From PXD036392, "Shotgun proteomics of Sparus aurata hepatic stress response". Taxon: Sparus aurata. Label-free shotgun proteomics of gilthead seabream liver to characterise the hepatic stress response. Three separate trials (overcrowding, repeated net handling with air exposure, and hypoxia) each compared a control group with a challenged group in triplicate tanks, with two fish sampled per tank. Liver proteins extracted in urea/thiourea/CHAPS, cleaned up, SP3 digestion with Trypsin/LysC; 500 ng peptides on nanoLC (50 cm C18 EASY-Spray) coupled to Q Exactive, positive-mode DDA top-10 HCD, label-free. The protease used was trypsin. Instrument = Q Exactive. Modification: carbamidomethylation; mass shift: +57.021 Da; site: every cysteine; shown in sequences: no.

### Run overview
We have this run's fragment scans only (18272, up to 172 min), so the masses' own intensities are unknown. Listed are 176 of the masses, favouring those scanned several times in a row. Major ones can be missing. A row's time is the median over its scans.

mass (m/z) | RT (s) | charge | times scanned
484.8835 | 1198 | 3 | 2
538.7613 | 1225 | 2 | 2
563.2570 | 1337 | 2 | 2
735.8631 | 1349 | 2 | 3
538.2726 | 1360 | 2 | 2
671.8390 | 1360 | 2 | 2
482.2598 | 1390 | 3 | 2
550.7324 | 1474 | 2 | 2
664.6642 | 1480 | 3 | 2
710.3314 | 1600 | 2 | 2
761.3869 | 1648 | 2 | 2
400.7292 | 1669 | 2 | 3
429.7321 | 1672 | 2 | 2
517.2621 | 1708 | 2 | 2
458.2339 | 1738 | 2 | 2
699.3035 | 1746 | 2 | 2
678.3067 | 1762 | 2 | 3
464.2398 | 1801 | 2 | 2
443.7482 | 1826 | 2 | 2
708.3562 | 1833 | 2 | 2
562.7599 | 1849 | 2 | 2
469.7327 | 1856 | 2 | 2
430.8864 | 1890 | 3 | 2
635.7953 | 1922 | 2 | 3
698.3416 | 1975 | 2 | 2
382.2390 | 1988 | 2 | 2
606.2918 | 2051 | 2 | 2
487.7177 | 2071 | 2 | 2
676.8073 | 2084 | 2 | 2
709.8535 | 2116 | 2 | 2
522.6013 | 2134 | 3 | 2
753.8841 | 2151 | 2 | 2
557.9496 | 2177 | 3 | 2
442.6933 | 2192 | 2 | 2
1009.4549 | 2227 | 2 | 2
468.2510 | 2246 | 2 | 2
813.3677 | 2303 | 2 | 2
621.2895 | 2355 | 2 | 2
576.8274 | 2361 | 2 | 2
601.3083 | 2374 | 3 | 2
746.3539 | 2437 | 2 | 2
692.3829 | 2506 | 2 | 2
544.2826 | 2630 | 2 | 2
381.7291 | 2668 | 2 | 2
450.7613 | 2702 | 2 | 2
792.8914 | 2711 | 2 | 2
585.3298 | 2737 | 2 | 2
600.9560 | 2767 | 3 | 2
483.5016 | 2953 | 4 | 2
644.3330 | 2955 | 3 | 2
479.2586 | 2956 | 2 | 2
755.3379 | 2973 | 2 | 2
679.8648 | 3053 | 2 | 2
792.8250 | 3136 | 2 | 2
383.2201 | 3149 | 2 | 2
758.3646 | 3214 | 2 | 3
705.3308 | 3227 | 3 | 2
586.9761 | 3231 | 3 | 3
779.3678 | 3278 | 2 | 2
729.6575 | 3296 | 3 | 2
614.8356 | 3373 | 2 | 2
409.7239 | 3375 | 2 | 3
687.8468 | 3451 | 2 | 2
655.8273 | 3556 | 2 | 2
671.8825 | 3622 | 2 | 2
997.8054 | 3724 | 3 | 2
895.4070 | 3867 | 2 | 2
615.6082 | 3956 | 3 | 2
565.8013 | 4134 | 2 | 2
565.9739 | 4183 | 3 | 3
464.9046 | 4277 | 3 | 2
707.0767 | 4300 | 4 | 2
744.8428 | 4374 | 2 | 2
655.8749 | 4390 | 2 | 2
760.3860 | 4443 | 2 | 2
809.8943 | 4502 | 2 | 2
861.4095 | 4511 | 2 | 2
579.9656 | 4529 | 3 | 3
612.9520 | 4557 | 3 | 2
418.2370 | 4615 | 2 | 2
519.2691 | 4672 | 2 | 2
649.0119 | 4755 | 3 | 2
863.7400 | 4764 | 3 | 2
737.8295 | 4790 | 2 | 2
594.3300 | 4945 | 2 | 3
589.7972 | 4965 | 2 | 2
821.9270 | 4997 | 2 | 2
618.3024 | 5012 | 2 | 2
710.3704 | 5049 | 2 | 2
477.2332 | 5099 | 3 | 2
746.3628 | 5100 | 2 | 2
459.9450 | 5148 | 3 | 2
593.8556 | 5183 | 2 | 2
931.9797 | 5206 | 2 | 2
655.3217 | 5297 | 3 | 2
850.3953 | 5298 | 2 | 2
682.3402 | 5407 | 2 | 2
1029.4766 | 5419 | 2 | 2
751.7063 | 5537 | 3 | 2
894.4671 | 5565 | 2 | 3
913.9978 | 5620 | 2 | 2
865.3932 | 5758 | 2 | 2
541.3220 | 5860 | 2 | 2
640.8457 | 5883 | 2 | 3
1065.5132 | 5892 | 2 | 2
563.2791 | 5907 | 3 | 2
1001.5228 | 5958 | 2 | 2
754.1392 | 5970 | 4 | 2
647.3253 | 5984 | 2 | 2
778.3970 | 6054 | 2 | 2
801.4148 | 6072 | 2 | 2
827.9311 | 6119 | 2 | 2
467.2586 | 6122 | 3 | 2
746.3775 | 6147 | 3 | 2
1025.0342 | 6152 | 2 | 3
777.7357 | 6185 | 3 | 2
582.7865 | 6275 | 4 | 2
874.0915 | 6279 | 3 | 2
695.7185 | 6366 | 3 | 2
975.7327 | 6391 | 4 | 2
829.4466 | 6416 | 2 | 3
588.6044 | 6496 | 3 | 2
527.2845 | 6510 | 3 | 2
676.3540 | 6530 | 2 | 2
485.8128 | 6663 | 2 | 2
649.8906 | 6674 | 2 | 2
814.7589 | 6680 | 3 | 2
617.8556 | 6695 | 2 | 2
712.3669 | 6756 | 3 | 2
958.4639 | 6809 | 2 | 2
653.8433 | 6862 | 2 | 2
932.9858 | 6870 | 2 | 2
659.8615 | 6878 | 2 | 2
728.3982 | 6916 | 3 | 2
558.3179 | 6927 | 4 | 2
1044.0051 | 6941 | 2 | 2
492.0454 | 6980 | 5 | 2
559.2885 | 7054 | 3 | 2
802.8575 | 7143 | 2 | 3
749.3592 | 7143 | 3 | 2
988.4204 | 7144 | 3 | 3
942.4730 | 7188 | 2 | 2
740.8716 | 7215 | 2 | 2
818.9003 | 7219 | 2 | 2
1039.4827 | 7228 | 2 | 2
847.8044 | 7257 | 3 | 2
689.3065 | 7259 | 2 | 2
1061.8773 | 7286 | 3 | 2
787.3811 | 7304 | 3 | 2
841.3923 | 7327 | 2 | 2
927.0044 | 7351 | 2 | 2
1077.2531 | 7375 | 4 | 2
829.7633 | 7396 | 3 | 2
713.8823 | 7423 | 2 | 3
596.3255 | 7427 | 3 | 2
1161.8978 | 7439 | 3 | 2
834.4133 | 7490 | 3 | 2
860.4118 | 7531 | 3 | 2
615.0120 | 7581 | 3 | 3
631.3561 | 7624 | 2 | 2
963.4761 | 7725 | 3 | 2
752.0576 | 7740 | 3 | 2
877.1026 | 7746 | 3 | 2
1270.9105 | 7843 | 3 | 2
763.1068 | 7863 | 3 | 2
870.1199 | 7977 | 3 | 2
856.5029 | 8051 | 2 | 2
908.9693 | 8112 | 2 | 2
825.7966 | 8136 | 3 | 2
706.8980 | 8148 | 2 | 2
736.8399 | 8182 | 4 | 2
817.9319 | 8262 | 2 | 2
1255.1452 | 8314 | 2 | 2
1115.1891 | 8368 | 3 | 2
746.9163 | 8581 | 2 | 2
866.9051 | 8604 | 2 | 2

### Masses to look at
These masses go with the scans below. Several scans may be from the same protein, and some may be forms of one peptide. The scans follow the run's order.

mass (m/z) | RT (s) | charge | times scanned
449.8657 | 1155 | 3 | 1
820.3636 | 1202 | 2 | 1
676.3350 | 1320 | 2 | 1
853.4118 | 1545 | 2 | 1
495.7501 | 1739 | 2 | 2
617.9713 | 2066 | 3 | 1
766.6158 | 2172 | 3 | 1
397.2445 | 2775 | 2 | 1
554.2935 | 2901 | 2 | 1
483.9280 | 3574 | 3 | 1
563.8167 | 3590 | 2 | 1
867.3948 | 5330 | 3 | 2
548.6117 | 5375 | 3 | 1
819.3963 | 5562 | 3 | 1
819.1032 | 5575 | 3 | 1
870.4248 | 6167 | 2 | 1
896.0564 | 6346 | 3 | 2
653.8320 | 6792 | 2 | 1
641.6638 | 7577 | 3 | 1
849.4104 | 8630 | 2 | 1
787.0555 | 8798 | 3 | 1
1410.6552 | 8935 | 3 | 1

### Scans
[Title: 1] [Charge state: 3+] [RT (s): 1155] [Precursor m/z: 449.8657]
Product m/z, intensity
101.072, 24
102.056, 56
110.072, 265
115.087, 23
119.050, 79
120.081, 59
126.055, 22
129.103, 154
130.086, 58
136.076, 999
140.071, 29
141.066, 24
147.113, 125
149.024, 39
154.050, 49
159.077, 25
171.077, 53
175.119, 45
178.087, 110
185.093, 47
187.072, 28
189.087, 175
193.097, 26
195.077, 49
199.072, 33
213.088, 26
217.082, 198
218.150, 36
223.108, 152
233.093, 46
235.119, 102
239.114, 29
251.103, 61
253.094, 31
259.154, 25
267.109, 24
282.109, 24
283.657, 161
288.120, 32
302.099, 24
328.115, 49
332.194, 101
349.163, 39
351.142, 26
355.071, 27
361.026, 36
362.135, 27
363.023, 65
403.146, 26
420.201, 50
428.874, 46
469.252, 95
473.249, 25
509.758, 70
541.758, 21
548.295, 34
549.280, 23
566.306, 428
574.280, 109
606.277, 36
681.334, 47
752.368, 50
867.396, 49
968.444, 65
Candidates:
  YSETDADPHNAK - very high, 99%
Peak identities: [(136.08, "imm(Y)"), (566.31, "y5"), (110.07, "imm(H)"), (217.08, "int(SE)"), (189.09, "int(SE-CO)"), (283.66, "y5²⁺"), (129.10, "y1-H2O"), (223.11, "a2"), (147.11, "y1"), (235.12, "int(PH)"), (332.19, "y3"), (469.25, "y4"), (968.44, "y9"), (251.10, "b2"), (130.09, "y1-NH3"), (102.06, "imm(E)"), (420.20, "int(PHNA)"), (752.37, "y7"), (867.40, "y8"), (681.33, "y6"), (185.09, "int(DP-CO)"), (233.09, "b2-H2O"), (349.16, "int(PHN)"), (218.15, "y2"), (199.07, "int(SE-H2O)"), (288.12, "int(TDA)"), (187.07, "int(DA)"), (362.14, "b3-H2O"), (213.09, "int(DP)"), (403.15, "int(TDAD)"), (159.08, "int(DA-CO)"), (302.10, "int(DAD)"), (549.28, "y5-NH3")]

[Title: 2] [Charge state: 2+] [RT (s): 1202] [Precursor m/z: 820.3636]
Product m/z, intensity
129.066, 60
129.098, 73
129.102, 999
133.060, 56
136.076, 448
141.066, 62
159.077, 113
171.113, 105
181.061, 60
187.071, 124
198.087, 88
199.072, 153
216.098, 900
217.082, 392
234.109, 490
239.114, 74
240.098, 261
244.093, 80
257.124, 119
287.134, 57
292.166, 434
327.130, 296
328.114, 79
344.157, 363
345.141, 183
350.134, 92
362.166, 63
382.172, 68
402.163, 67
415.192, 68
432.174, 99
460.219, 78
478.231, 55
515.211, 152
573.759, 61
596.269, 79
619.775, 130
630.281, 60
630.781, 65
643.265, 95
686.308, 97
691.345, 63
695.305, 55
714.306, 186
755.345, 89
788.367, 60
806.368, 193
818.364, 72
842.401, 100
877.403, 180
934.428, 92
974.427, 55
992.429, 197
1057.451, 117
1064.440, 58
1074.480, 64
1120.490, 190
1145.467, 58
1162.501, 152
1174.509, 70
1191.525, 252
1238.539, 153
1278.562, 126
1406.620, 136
Candidates:
  GEYKPSGSADQASQQS - very high, 99%
Peak identities: [(216.10, "y2-H2O"), (234.11, "y2"), (136.08, "imm(Y)"), (292.17, "int(YK)"), (217.08, "y2-NH3"), (344.16, "y3-H2O"), (1191.53, "b12"), (992.43, "b10"), (806.37, "b8"), (1120.49, "b11"), (345.14, "y3-NH3"), (877.40, "b9"), (1162.50, "y12"), (515.21, "int(PSGSAD)"), (1406.62, "b14"), (1278.56, "b13"), (187.07, "b2"), (257.12, "int(QQ)"), (159.08, "a2"), (432.17, "y4-NH3"), (350.13, "b3"), (244.09, "int(DQ)"), (596.27, "b12²⁺"), (460.22, "b4-H2O"), (1174.51, "b12-NH3"), (415.19, "int(QASQ)"), (402.16, "int(SADQ)"), (630.78, "b13-H2O²⁺"), (362.17, "y3"), (788.37, "b8-H2O"), (630.28, "y6-H2O"), (1145.47, "y12-NH3"), (287.13, "int(QAS)"), (974.43, "b10-H2O"), (478.23, "b4"), (695.31, "b14-NH3²⁺")]

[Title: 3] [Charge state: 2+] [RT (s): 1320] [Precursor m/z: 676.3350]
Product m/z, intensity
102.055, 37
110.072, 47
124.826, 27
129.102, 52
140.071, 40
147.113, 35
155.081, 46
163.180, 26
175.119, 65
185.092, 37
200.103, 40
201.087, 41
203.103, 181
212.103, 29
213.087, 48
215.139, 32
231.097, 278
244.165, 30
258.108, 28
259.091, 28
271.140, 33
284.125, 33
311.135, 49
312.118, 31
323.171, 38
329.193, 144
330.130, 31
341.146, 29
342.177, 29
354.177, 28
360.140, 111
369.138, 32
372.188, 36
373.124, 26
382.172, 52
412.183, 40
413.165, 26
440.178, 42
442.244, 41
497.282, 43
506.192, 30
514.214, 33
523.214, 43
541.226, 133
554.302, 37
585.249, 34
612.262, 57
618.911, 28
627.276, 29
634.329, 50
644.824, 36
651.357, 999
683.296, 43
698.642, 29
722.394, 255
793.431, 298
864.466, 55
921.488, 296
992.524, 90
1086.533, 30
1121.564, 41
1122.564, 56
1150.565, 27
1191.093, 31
Candidates:
  TEEAGAAAPGPAPGR - very high, 99%
Peak identities: [(651.36, "y7"), (793.43, "y9"), (921.49, "y11"), (231.10, "b2"), (722.39, "y8"), (203.10, "a2"), (329.19, "y3"), (541.23, "b6-H2O"), (360.14, "b3"), (992.52, "y12"), (175.12, "y1"), (612.26, "b7-H2O"), (1122.56, "y13+i"), (864.47, "y10"), (634.33, "y7-NH3"), (213.09, "b2-H2O"), (155.08, "int(PG)"), (683.30, "b8-H2O"), (497.28, "y5"), (201.09, "int(EA)"), (1121.56, "y13"), (200.10, "int(AGA)"), (323.17, "int(APGP)"), (554.30, "y6"), (102.06, "imm(E)"), (271.14, "int(AGAA)"), (330.13, "int(EEA)"), (312.12, "int(EEA-H2O)"), (258.11, "int(EAG)"), (259.09, "int(EE)"), (413.17, "b4-H2O")]

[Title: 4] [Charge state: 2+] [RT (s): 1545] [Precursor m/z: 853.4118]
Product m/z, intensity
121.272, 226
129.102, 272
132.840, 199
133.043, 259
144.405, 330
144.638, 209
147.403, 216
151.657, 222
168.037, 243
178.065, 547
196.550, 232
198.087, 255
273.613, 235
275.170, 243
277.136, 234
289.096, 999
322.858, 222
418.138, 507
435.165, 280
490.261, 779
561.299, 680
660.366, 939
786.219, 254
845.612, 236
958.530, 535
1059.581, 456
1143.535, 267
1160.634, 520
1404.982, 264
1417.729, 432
Candidates:
  CQEQTTAQVVASQQK - very high, 99%
Peak identities: [(289.10, "b2"), (660.37, "y6"), (490.26, "y4"), (561.30, "y5"), (958.53, "y9"), (1160.63, "y11"), (418.14, "b3"), (1059.58, "y10"), (1417.73, "y13"), (129.10, "y1-H2O"), (133.04, "a1"), (275.17, "y2")]

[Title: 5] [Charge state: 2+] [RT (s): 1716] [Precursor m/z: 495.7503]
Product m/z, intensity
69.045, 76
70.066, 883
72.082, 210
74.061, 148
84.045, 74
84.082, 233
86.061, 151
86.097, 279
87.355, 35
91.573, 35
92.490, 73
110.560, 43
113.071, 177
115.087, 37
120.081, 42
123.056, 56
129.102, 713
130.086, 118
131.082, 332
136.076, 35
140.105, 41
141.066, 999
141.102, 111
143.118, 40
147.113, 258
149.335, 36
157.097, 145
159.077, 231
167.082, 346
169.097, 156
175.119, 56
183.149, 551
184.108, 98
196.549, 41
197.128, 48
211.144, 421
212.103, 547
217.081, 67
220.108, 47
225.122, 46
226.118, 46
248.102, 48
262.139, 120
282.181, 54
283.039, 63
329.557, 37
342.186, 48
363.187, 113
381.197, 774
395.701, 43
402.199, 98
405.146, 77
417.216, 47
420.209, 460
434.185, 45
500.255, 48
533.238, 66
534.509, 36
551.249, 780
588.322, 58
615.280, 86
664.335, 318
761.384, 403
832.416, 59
Candidates:
  GTAPLMGTDK - very high, 99%
Peak identities: [(141.07, "b2-H2O"), (70.07, "imm(P)"), (551.25, "y5"), (381.20, "y7²⁺"), (129.10, "y1-H2O"), (183.15, "int(PL-CO)"), (212.10, "b3-H2O"), (420.21, "y4"), (211.14, "int(PL)"), (761.38, "y7"), (131.08, "a2"), (664.34, "y6"), (86.10, "imm(L/I)"), (147.11, "y1"), (84.08, "imm(K-NH3)"), (159.08, "b2"), (169.10, "int(AP)"), (74.06, "imm(T)"), (262.14, "y2"), (130.09, "y1-NH3"), (363.19, "y3"), (141.10, "int(AP-CO)"), (402.20, "y4-H2O"), (615.28, "int(PLMGTD)"), (405.15, "int(MGTD)"), (217.08, "int(TD)"), (533.24, "y5-H2O"), (832.42, "y8"), (282.18, "int(APL)"), (500.26, "int(PLMGT)"), (342.19, "int(PLM)")]

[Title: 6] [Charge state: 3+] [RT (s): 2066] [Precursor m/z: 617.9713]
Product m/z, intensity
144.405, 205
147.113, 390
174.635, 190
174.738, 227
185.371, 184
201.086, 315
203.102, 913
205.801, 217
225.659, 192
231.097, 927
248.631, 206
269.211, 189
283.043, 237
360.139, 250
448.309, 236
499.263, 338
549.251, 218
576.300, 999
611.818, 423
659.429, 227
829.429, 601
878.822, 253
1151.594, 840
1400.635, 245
Compared with scan 3, this peptide measures about 500.24 Da heavier. Recurring here: scan 3's b2 and b3. Shifted by that mass: that scan's y3 to 829.43 (y7 here), y7 to 1151.59 (y11 here).
Candidates:
  TEEAGAAAPGPAPGRGEWK - high, 90%
Peak identities: [(576.30, "y11²⁺"), (231.10, "b2"), (203.10, "a2"), (1151.59, "y11"), (829.43, "y7"), (611.82, "y12²⁺"), (147.11, "y1"), (499.26, "y9²⁺"), (201.09, "int(EA)"), (360.14, "b3")]

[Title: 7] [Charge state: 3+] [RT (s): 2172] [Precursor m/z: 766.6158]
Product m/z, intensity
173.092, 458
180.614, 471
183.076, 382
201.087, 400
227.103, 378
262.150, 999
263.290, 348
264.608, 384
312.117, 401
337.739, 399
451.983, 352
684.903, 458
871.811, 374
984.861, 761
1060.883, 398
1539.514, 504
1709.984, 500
Candidates:
  EAEPEAGDDREMDMDDDDSR - low, 60%
Peak identities: [(262.15, "y2"), (984.86, "y17²⁺"), (173.09, "a2"), (312.12, "b3-H2O"), (201.09, "b2"), (183.08, "b2-H2O"), (227.10, "int(EP)"), (871.81, "y15²⁺")]

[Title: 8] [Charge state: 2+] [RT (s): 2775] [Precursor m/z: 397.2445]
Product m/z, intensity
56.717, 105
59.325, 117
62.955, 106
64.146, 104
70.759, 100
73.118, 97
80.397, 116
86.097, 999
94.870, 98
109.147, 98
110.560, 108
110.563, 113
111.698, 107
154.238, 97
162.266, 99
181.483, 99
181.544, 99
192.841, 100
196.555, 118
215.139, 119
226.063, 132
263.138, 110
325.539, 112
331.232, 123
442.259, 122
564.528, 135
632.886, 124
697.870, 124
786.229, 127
Candidates:
  VYSLALK - moderate, 70%
Peak identities: [(86.10, "imm(L/I)"), (331.23, "y3"), (263.14, "b2")]

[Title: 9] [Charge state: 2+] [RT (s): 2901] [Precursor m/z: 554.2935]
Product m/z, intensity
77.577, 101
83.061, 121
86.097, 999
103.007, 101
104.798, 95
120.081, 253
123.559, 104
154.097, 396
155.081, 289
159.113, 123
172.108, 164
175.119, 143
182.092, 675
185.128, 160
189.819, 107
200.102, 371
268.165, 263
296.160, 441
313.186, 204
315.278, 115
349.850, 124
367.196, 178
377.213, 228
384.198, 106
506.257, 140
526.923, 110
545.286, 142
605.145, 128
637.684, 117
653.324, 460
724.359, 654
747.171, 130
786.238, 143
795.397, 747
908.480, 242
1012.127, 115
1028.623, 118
Candidates:
  QAIAAFETTR - very high, 99%
Peak identities: [(86.10, "imm(L/I)"), (795.40, "y7"), (182.09, "b2-H2O"), (724.36, "y6"), (653.32, "y5"), (296.16, "b3-NH3"), (200.10, "b2"), (120.08, "imm(F)"), (908.48, "y8"), (377.21, "y3"), (313.19, "b3"), (367.20, "b4-NH3"), (172.11, "a2"), (185.13, "int(AI)"), (175.12, "y1"), (545.29, "p-H2O²⁺"), (506.26, "y4")]

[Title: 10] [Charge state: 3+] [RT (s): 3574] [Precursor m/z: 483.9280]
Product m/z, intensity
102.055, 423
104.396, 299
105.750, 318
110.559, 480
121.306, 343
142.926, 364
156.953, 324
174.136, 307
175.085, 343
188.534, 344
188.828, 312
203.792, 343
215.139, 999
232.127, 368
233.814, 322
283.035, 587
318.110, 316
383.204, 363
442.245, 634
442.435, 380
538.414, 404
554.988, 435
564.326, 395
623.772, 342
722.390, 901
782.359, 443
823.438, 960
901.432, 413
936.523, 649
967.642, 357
Candidates:
  LEGDVLTGTFNRK - high, 90%
Peak identities: [(215.14, "a2"), (823.44, "y7"), (722.39, "y6"), (936.52, "y8"), (102.06, "imm(E)"), (564.33, "y4")]

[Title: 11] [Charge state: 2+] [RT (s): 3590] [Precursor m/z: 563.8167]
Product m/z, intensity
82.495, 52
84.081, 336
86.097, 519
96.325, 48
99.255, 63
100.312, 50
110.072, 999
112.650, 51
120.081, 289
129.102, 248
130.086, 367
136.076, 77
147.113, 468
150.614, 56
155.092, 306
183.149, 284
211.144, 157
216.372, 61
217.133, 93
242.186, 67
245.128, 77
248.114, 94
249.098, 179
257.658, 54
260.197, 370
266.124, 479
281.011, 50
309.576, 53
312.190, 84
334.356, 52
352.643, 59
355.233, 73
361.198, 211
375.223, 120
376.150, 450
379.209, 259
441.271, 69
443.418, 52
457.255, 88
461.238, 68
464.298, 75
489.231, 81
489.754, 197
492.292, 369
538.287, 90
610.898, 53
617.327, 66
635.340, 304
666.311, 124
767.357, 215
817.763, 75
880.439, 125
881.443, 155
Candidates:
  HQLIPYDLK - very high, 99%
Peak identities: [(110.07, "imm(H)"), (86.10, "imm(L/I)"), (266.12, "b2"), (147.11, "y1"), (376.15, "int(PYD)"), (260.20, "y2"), (492.29, "b4"), (130.09, "y1-NH3"), (84.08, "imm(K-NH3)"), (635.34, "y5"), (183.15, "int(IP-CO)"), (379.21, "b3"), (129.10, "y1-H2O"), (361.20, "b3-H2O"), (249.10, "b2-NH3"), (211.14, "int(IP)"), (375.22, "y3"), (248.11, "b2-H2O"), (538.29, "y4"), (489.23, "int(IPYD)"), (136.08, "imm(Y)"), (464.30, "a4"), (355.23, "int(QLI)"), (242.19, "y2-H2O"), (617.33, "y5-H2O")]

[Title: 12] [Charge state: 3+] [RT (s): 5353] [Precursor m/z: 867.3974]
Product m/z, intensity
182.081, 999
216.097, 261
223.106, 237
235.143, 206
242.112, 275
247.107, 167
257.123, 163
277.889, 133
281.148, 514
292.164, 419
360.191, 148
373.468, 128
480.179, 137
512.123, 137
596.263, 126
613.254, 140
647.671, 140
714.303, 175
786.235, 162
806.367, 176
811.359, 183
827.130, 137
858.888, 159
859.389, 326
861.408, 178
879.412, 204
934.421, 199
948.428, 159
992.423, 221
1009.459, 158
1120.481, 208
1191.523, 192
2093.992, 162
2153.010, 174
Compared with scan 2, the neutral mass is about 960.46 Da heavier. The peaks in common include scan 2's b8, b10, b11, b12 and b12²⁺.
Candidates:
  GEYKPSGSADQASQQSLYTASYVY - high, 90%
Peak identities: [(182.08, "y1"), (281.15, "y2"), (292.16, "int(YK)"), (859.39, "b9-H2O"), (242.11, "int(PSG)"), (216.10, "int(SQ)"), (992.42, "b10"), (1120.48, "b11"), (1191.52, "b12"), (811.36, "b16²⁺"), (806.37, "b8"), (257.12, "int(QQ)"), (858.89, "b17-H2O²⁺"), (596.26, "b12²⁺")]

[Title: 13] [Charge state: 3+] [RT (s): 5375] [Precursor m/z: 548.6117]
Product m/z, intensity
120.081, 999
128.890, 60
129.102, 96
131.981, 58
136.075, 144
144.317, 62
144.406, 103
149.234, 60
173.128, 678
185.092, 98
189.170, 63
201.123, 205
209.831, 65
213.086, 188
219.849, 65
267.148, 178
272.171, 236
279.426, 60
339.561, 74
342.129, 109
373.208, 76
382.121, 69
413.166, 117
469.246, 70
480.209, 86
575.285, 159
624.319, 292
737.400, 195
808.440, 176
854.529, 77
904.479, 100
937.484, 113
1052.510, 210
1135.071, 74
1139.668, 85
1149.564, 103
Candidates:
  SLFFPDEAINTHPR - very high, 99%
Peak identities: [(120.08, "imm(F)"), (173.13, "a2"), (624.32, "y5"), (272.17, "y2"), (1052.51, "y9"), (201.12, "b2"), (737.40, "y6"), (213.09, "int(PD)"), (808.44, "y7"), (575.29, "y10²⁺"), (413.17, "int(PDEA)"), (937.48, "y8"), (342.13, "int(PDE)"), (1149.56, "y10"), (185.09, "int(PD-CO)"), (469.25, "y8²⁺")]

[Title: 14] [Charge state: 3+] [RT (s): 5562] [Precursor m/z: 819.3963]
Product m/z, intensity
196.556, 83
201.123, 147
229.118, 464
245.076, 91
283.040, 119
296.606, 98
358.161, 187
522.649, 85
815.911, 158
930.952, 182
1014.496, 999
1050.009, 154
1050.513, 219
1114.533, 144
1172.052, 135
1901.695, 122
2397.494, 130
Candidates:
  LDEAPATEVVMTRDEGLQYYR - low, 60%
Peak identities: [(1014.50, "y17²⁺"), (229.12, "b2"), (1050.51, "y18²⁺+i"), (358.16, "b3"), (1050.01, "y18²⁺"), (201.12, "a2"), (1114.53, "y19²⁺"), (1172.05, "y20²⁺"), (245.08, "int(DE)")]

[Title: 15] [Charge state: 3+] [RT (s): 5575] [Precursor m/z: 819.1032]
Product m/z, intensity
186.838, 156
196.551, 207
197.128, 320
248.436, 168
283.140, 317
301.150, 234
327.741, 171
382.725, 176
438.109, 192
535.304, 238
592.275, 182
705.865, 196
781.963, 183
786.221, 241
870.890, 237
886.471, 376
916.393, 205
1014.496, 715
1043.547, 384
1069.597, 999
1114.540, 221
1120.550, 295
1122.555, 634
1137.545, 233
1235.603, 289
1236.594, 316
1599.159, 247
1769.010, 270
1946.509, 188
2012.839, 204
Candidates:
  QLQGTGVTTYSLHPGVIQTELGR - low, 60%
Peak identities: [(1069.60, "y10"), (1043.55, "y20²⁺"), (886.47, "b9"), (535.30, "y10²⁺")]

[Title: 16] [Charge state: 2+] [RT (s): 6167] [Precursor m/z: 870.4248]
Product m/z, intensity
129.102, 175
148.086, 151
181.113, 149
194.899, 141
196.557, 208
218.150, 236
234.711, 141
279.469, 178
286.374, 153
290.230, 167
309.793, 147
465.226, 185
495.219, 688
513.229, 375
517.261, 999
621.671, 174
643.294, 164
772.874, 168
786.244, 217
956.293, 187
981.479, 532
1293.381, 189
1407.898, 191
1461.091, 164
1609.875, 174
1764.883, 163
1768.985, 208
Candidates:
  (pyro)-QLSNSFVPMHVPSDAK - high, 90%
Peak identities: [(517.26, "y5"), (495.22, "b5-H2O"), (981.48, "y9"), (513.23, "b5"), (218.15, "y2"), (465.23, "int(VPMH)"), (129.10, "y1-H2O")]

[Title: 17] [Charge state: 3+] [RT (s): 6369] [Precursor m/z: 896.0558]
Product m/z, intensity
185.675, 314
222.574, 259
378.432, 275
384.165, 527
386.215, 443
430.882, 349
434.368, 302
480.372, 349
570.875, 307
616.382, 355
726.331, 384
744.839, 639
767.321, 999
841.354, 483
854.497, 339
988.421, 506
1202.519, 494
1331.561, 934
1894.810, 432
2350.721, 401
Candidates:
  HQNGGAMAAETSTVEDVFDDTYAEK - high, 90%
Peak identities: [(767.32, "b8"), (1331.56, "y11"), (384.17, "b8²⁺"), (988.42, "y8"), (1202.52, "y10"), (841.35, "y7"), (726.33, "y6")]

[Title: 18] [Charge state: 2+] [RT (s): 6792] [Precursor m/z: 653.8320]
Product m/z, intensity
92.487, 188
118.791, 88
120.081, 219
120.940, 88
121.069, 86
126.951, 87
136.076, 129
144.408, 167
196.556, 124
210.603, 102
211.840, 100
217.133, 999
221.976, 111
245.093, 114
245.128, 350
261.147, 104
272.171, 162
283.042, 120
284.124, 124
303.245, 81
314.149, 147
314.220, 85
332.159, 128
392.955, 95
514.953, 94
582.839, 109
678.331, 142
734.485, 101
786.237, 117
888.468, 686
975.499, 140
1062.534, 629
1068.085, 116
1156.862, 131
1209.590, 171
Candidates:
  PFSSPLGYWPR - very high, 99%
Peak identities: [(217.13, "a2"), (888.47, "y7"), (1062.53, "y9"), (245.13, "b2"), (120.08, "imm(F)"), (1209.59, "y10"), (272.17, "y2"), (314.15, "b3-H2O"), (678.33, "y5"), (975.50, "y8"), (136.08, "imm(Y)"), (332.16, "b3")]

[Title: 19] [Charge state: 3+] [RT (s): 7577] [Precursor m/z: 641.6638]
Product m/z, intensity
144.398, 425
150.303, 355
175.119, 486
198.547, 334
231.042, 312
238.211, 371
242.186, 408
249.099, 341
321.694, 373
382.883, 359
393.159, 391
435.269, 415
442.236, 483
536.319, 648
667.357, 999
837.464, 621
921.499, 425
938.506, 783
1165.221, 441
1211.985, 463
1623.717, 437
Candidates:
  KLQDWNAETGLMTFIR - high, 90%
Peak identities: [(667.36, "y5"), (938.51, "y8"), (536.32, "y4"), (837.46, "y7"), (175.12, "y1"), (435.27, "y3"), (242.19, "b2")]

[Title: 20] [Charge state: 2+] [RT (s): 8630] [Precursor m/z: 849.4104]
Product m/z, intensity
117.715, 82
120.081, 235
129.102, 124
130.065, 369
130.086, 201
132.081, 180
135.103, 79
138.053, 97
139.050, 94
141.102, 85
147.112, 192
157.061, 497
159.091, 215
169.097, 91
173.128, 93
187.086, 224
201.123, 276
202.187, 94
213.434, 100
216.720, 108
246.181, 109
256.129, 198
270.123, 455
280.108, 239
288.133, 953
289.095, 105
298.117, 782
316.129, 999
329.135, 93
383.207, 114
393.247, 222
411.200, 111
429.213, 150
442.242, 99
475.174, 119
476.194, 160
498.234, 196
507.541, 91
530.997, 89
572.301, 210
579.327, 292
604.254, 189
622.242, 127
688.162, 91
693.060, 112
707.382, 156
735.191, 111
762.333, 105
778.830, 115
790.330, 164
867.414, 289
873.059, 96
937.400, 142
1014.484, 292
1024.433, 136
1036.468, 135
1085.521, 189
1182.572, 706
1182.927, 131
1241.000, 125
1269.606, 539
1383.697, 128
Candidates:
  EWISPAFCQWFVK - very high, 99%
Peak identities: [(316.13, "b2"), (288.13, "a2"), (298.12, "b2-H2O"), (1182.57, "y9"), (1269.61, "y10"), (579.33, "y4"), (1014.48, "y7"), (867.41, "y6"), (201.12, "int(IS)"), (120.08, "imm(F)"), (393.25, "y3"), (159.09, "imm(W)"), (130.09, "y1-NH3"), (256.13, "int(SPA)"), (498.23, "b4-H2O"), (147.11, "y1"), (1085.52, "y8"), (604.25, "int(PAFCQ)"), (790.33, "int(PAFCQW)"), (476.19, "int(PAFC)"), (707.38, "y5"), (429.21, "b3"), (622.24, "int(FCQW)"), (129.10, "y1-H2O"), (475.17, "int(CQW)"), (411.20, "b3-H2O"), (246.18, "y2"), (289.10, "int(CQ)"), (173.13, "int(IS-CO)"), (169.10, "int(PA)"), (141.10, "int(PA-CO)")]

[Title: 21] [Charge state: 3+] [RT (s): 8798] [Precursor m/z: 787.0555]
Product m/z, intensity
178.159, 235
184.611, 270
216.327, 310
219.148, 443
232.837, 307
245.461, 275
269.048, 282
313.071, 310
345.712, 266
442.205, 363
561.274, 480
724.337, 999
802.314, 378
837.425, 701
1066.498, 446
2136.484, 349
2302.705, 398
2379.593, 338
Candidates:
  VFLALANSMAFQNDIYEWAR - low, 60%
Peak identities: [(724.34, "y5"), (837.43, "y6"), (561.27, "y4"), (1066.50, "y8"), (219.15, "a2")]

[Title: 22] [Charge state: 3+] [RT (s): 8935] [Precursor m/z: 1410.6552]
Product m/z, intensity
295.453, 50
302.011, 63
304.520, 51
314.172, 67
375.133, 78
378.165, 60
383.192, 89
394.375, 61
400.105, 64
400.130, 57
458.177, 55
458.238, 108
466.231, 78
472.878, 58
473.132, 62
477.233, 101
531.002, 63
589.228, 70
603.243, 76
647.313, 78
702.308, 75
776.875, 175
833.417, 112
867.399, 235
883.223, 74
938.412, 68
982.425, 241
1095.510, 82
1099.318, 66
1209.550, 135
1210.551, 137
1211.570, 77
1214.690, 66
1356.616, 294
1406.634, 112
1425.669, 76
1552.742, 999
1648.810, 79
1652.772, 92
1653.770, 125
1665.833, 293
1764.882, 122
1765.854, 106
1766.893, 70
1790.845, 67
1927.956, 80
Candidates:
  EALSTYGTDSQMTSLLDQM(ox)DVYVLPVFNIDGYDFTHK - low, 45%
  EALSTYGTDSQM(ox)TSLLDQMDVYVLPVFNIDGYDFTHK - low, 45%
These differ only in where the modification sits.
Peak identities, taking the likeliest candidate: [(1552.74, "y13"), (1356.62, "y11"), (1665.83, "y14"), (982.43, "y8"), (867.40, "y7"), (776.88, "y13²⁺"), (1210.55, "y10+i"), (1209.55, "y10"), (1764.88, "y15"), (833.42, "y14²⁺"), (458.24, "int(PVFN)"), (477.23, "int(DVYV)"), (383.19, "b4-H2O"), (1095.51, "y9"), (1927.96, "y16"), (1648.81, "y14-NH3"), (647.31, "y5"), (938.41, "b9"), (314.17, "b3"), (378.17, "int(DVY)")]

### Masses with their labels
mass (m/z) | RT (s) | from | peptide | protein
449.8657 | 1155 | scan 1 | YSETDADPHNAK | SCD1b
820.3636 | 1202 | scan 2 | GEYKPSGSADQASQQS | aldob
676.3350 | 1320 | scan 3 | TEEAGAAAPGPAPGR | OCIAD2
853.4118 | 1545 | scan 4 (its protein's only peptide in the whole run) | CQEQTTAQVVASQQK | MTCH2 (rests on one peptide)
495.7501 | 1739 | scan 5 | GTAPLMGTDK | aldob
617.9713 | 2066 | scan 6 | TEEAGAAAPGPAPGRGEWK | OCIAD2
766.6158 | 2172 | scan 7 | EAEPEAGDDREMDMDDDDSR (uncertain) | EIF2S2, if the peptide is right
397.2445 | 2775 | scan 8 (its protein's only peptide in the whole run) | VYSLALK (uncertain) | WDHD1, if the peptide is right (rests on one peptide)
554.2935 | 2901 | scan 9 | QAIAAFETTR | SORD
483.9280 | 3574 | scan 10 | LEGDVLTGTFNRK | FABP2
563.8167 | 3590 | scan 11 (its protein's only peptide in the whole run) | HQLIPYDLK | FASN (rests on one peptide)
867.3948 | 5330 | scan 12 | GEYKPSGSADQASQQSLYTASYVY | aldob
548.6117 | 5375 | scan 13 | SLFFPDEAINTHPR | GCLC
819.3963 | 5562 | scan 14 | LDEAPATEVVMTRDEGLQYYR (uncertain) | pdha1a, if the peptide is right
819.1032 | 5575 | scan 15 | QLQGTGVTTYSLHPGVIQTELGR (uncertain) | Retinol dehydrogenase 12-like (A0A671XJT4), if the peptide is right
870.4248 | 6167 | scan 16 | (pyro)-QLSNSFVPMHVPSDAK | Ependymin-like 1 (A0A671VR30)
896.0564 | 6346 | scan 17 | HQNGGAMAAETSTVEDVFDDTYAEK | SCD1b
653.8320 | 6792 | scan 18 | PFSSPLGYWPR | CEL
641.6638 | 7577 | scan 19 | KLQDWNAETGLMTFIR | KMO
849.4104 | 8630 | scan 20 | EWISPAFCQWFVK | CPB1
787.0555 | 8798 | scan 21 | VFLALANSMAFQNDIYEWAR (uncertain) | SCD1b, if the peptide is right
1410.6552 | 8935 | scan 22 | EALSTYGTDSQMTSLLDQM(ox)DVYVLPVFNIDGYDFTHK (site uncertain) | CPB1

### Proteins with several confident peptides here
- Scans 1 and 17: 2 peptides of stearoyl-CoA 9-desaturase (SCD1b, J7HGT0). These scans cover residues 14-38 and 139-150 of its 335 residues. Scan 21 may belong here too.
- Scans 2, 5 and 12: 3 peptides of Fructose-bisphosphate aldolase B (aldob, P53447). These scans cover residues 112-121 and 341-364 of its 364 residues.
- Scans 3 and 6: 2 peptides of OCIA domain containing 2 (OCIAD2, A0A671YB54). These scans cover residues 14-32 of its 173 residues.
- Scans 20 and 22: 2 peptides of Carboxypeptidase B (CPB1, A0A671XNG6). These scans cover residues 179-228 of its 417 residues.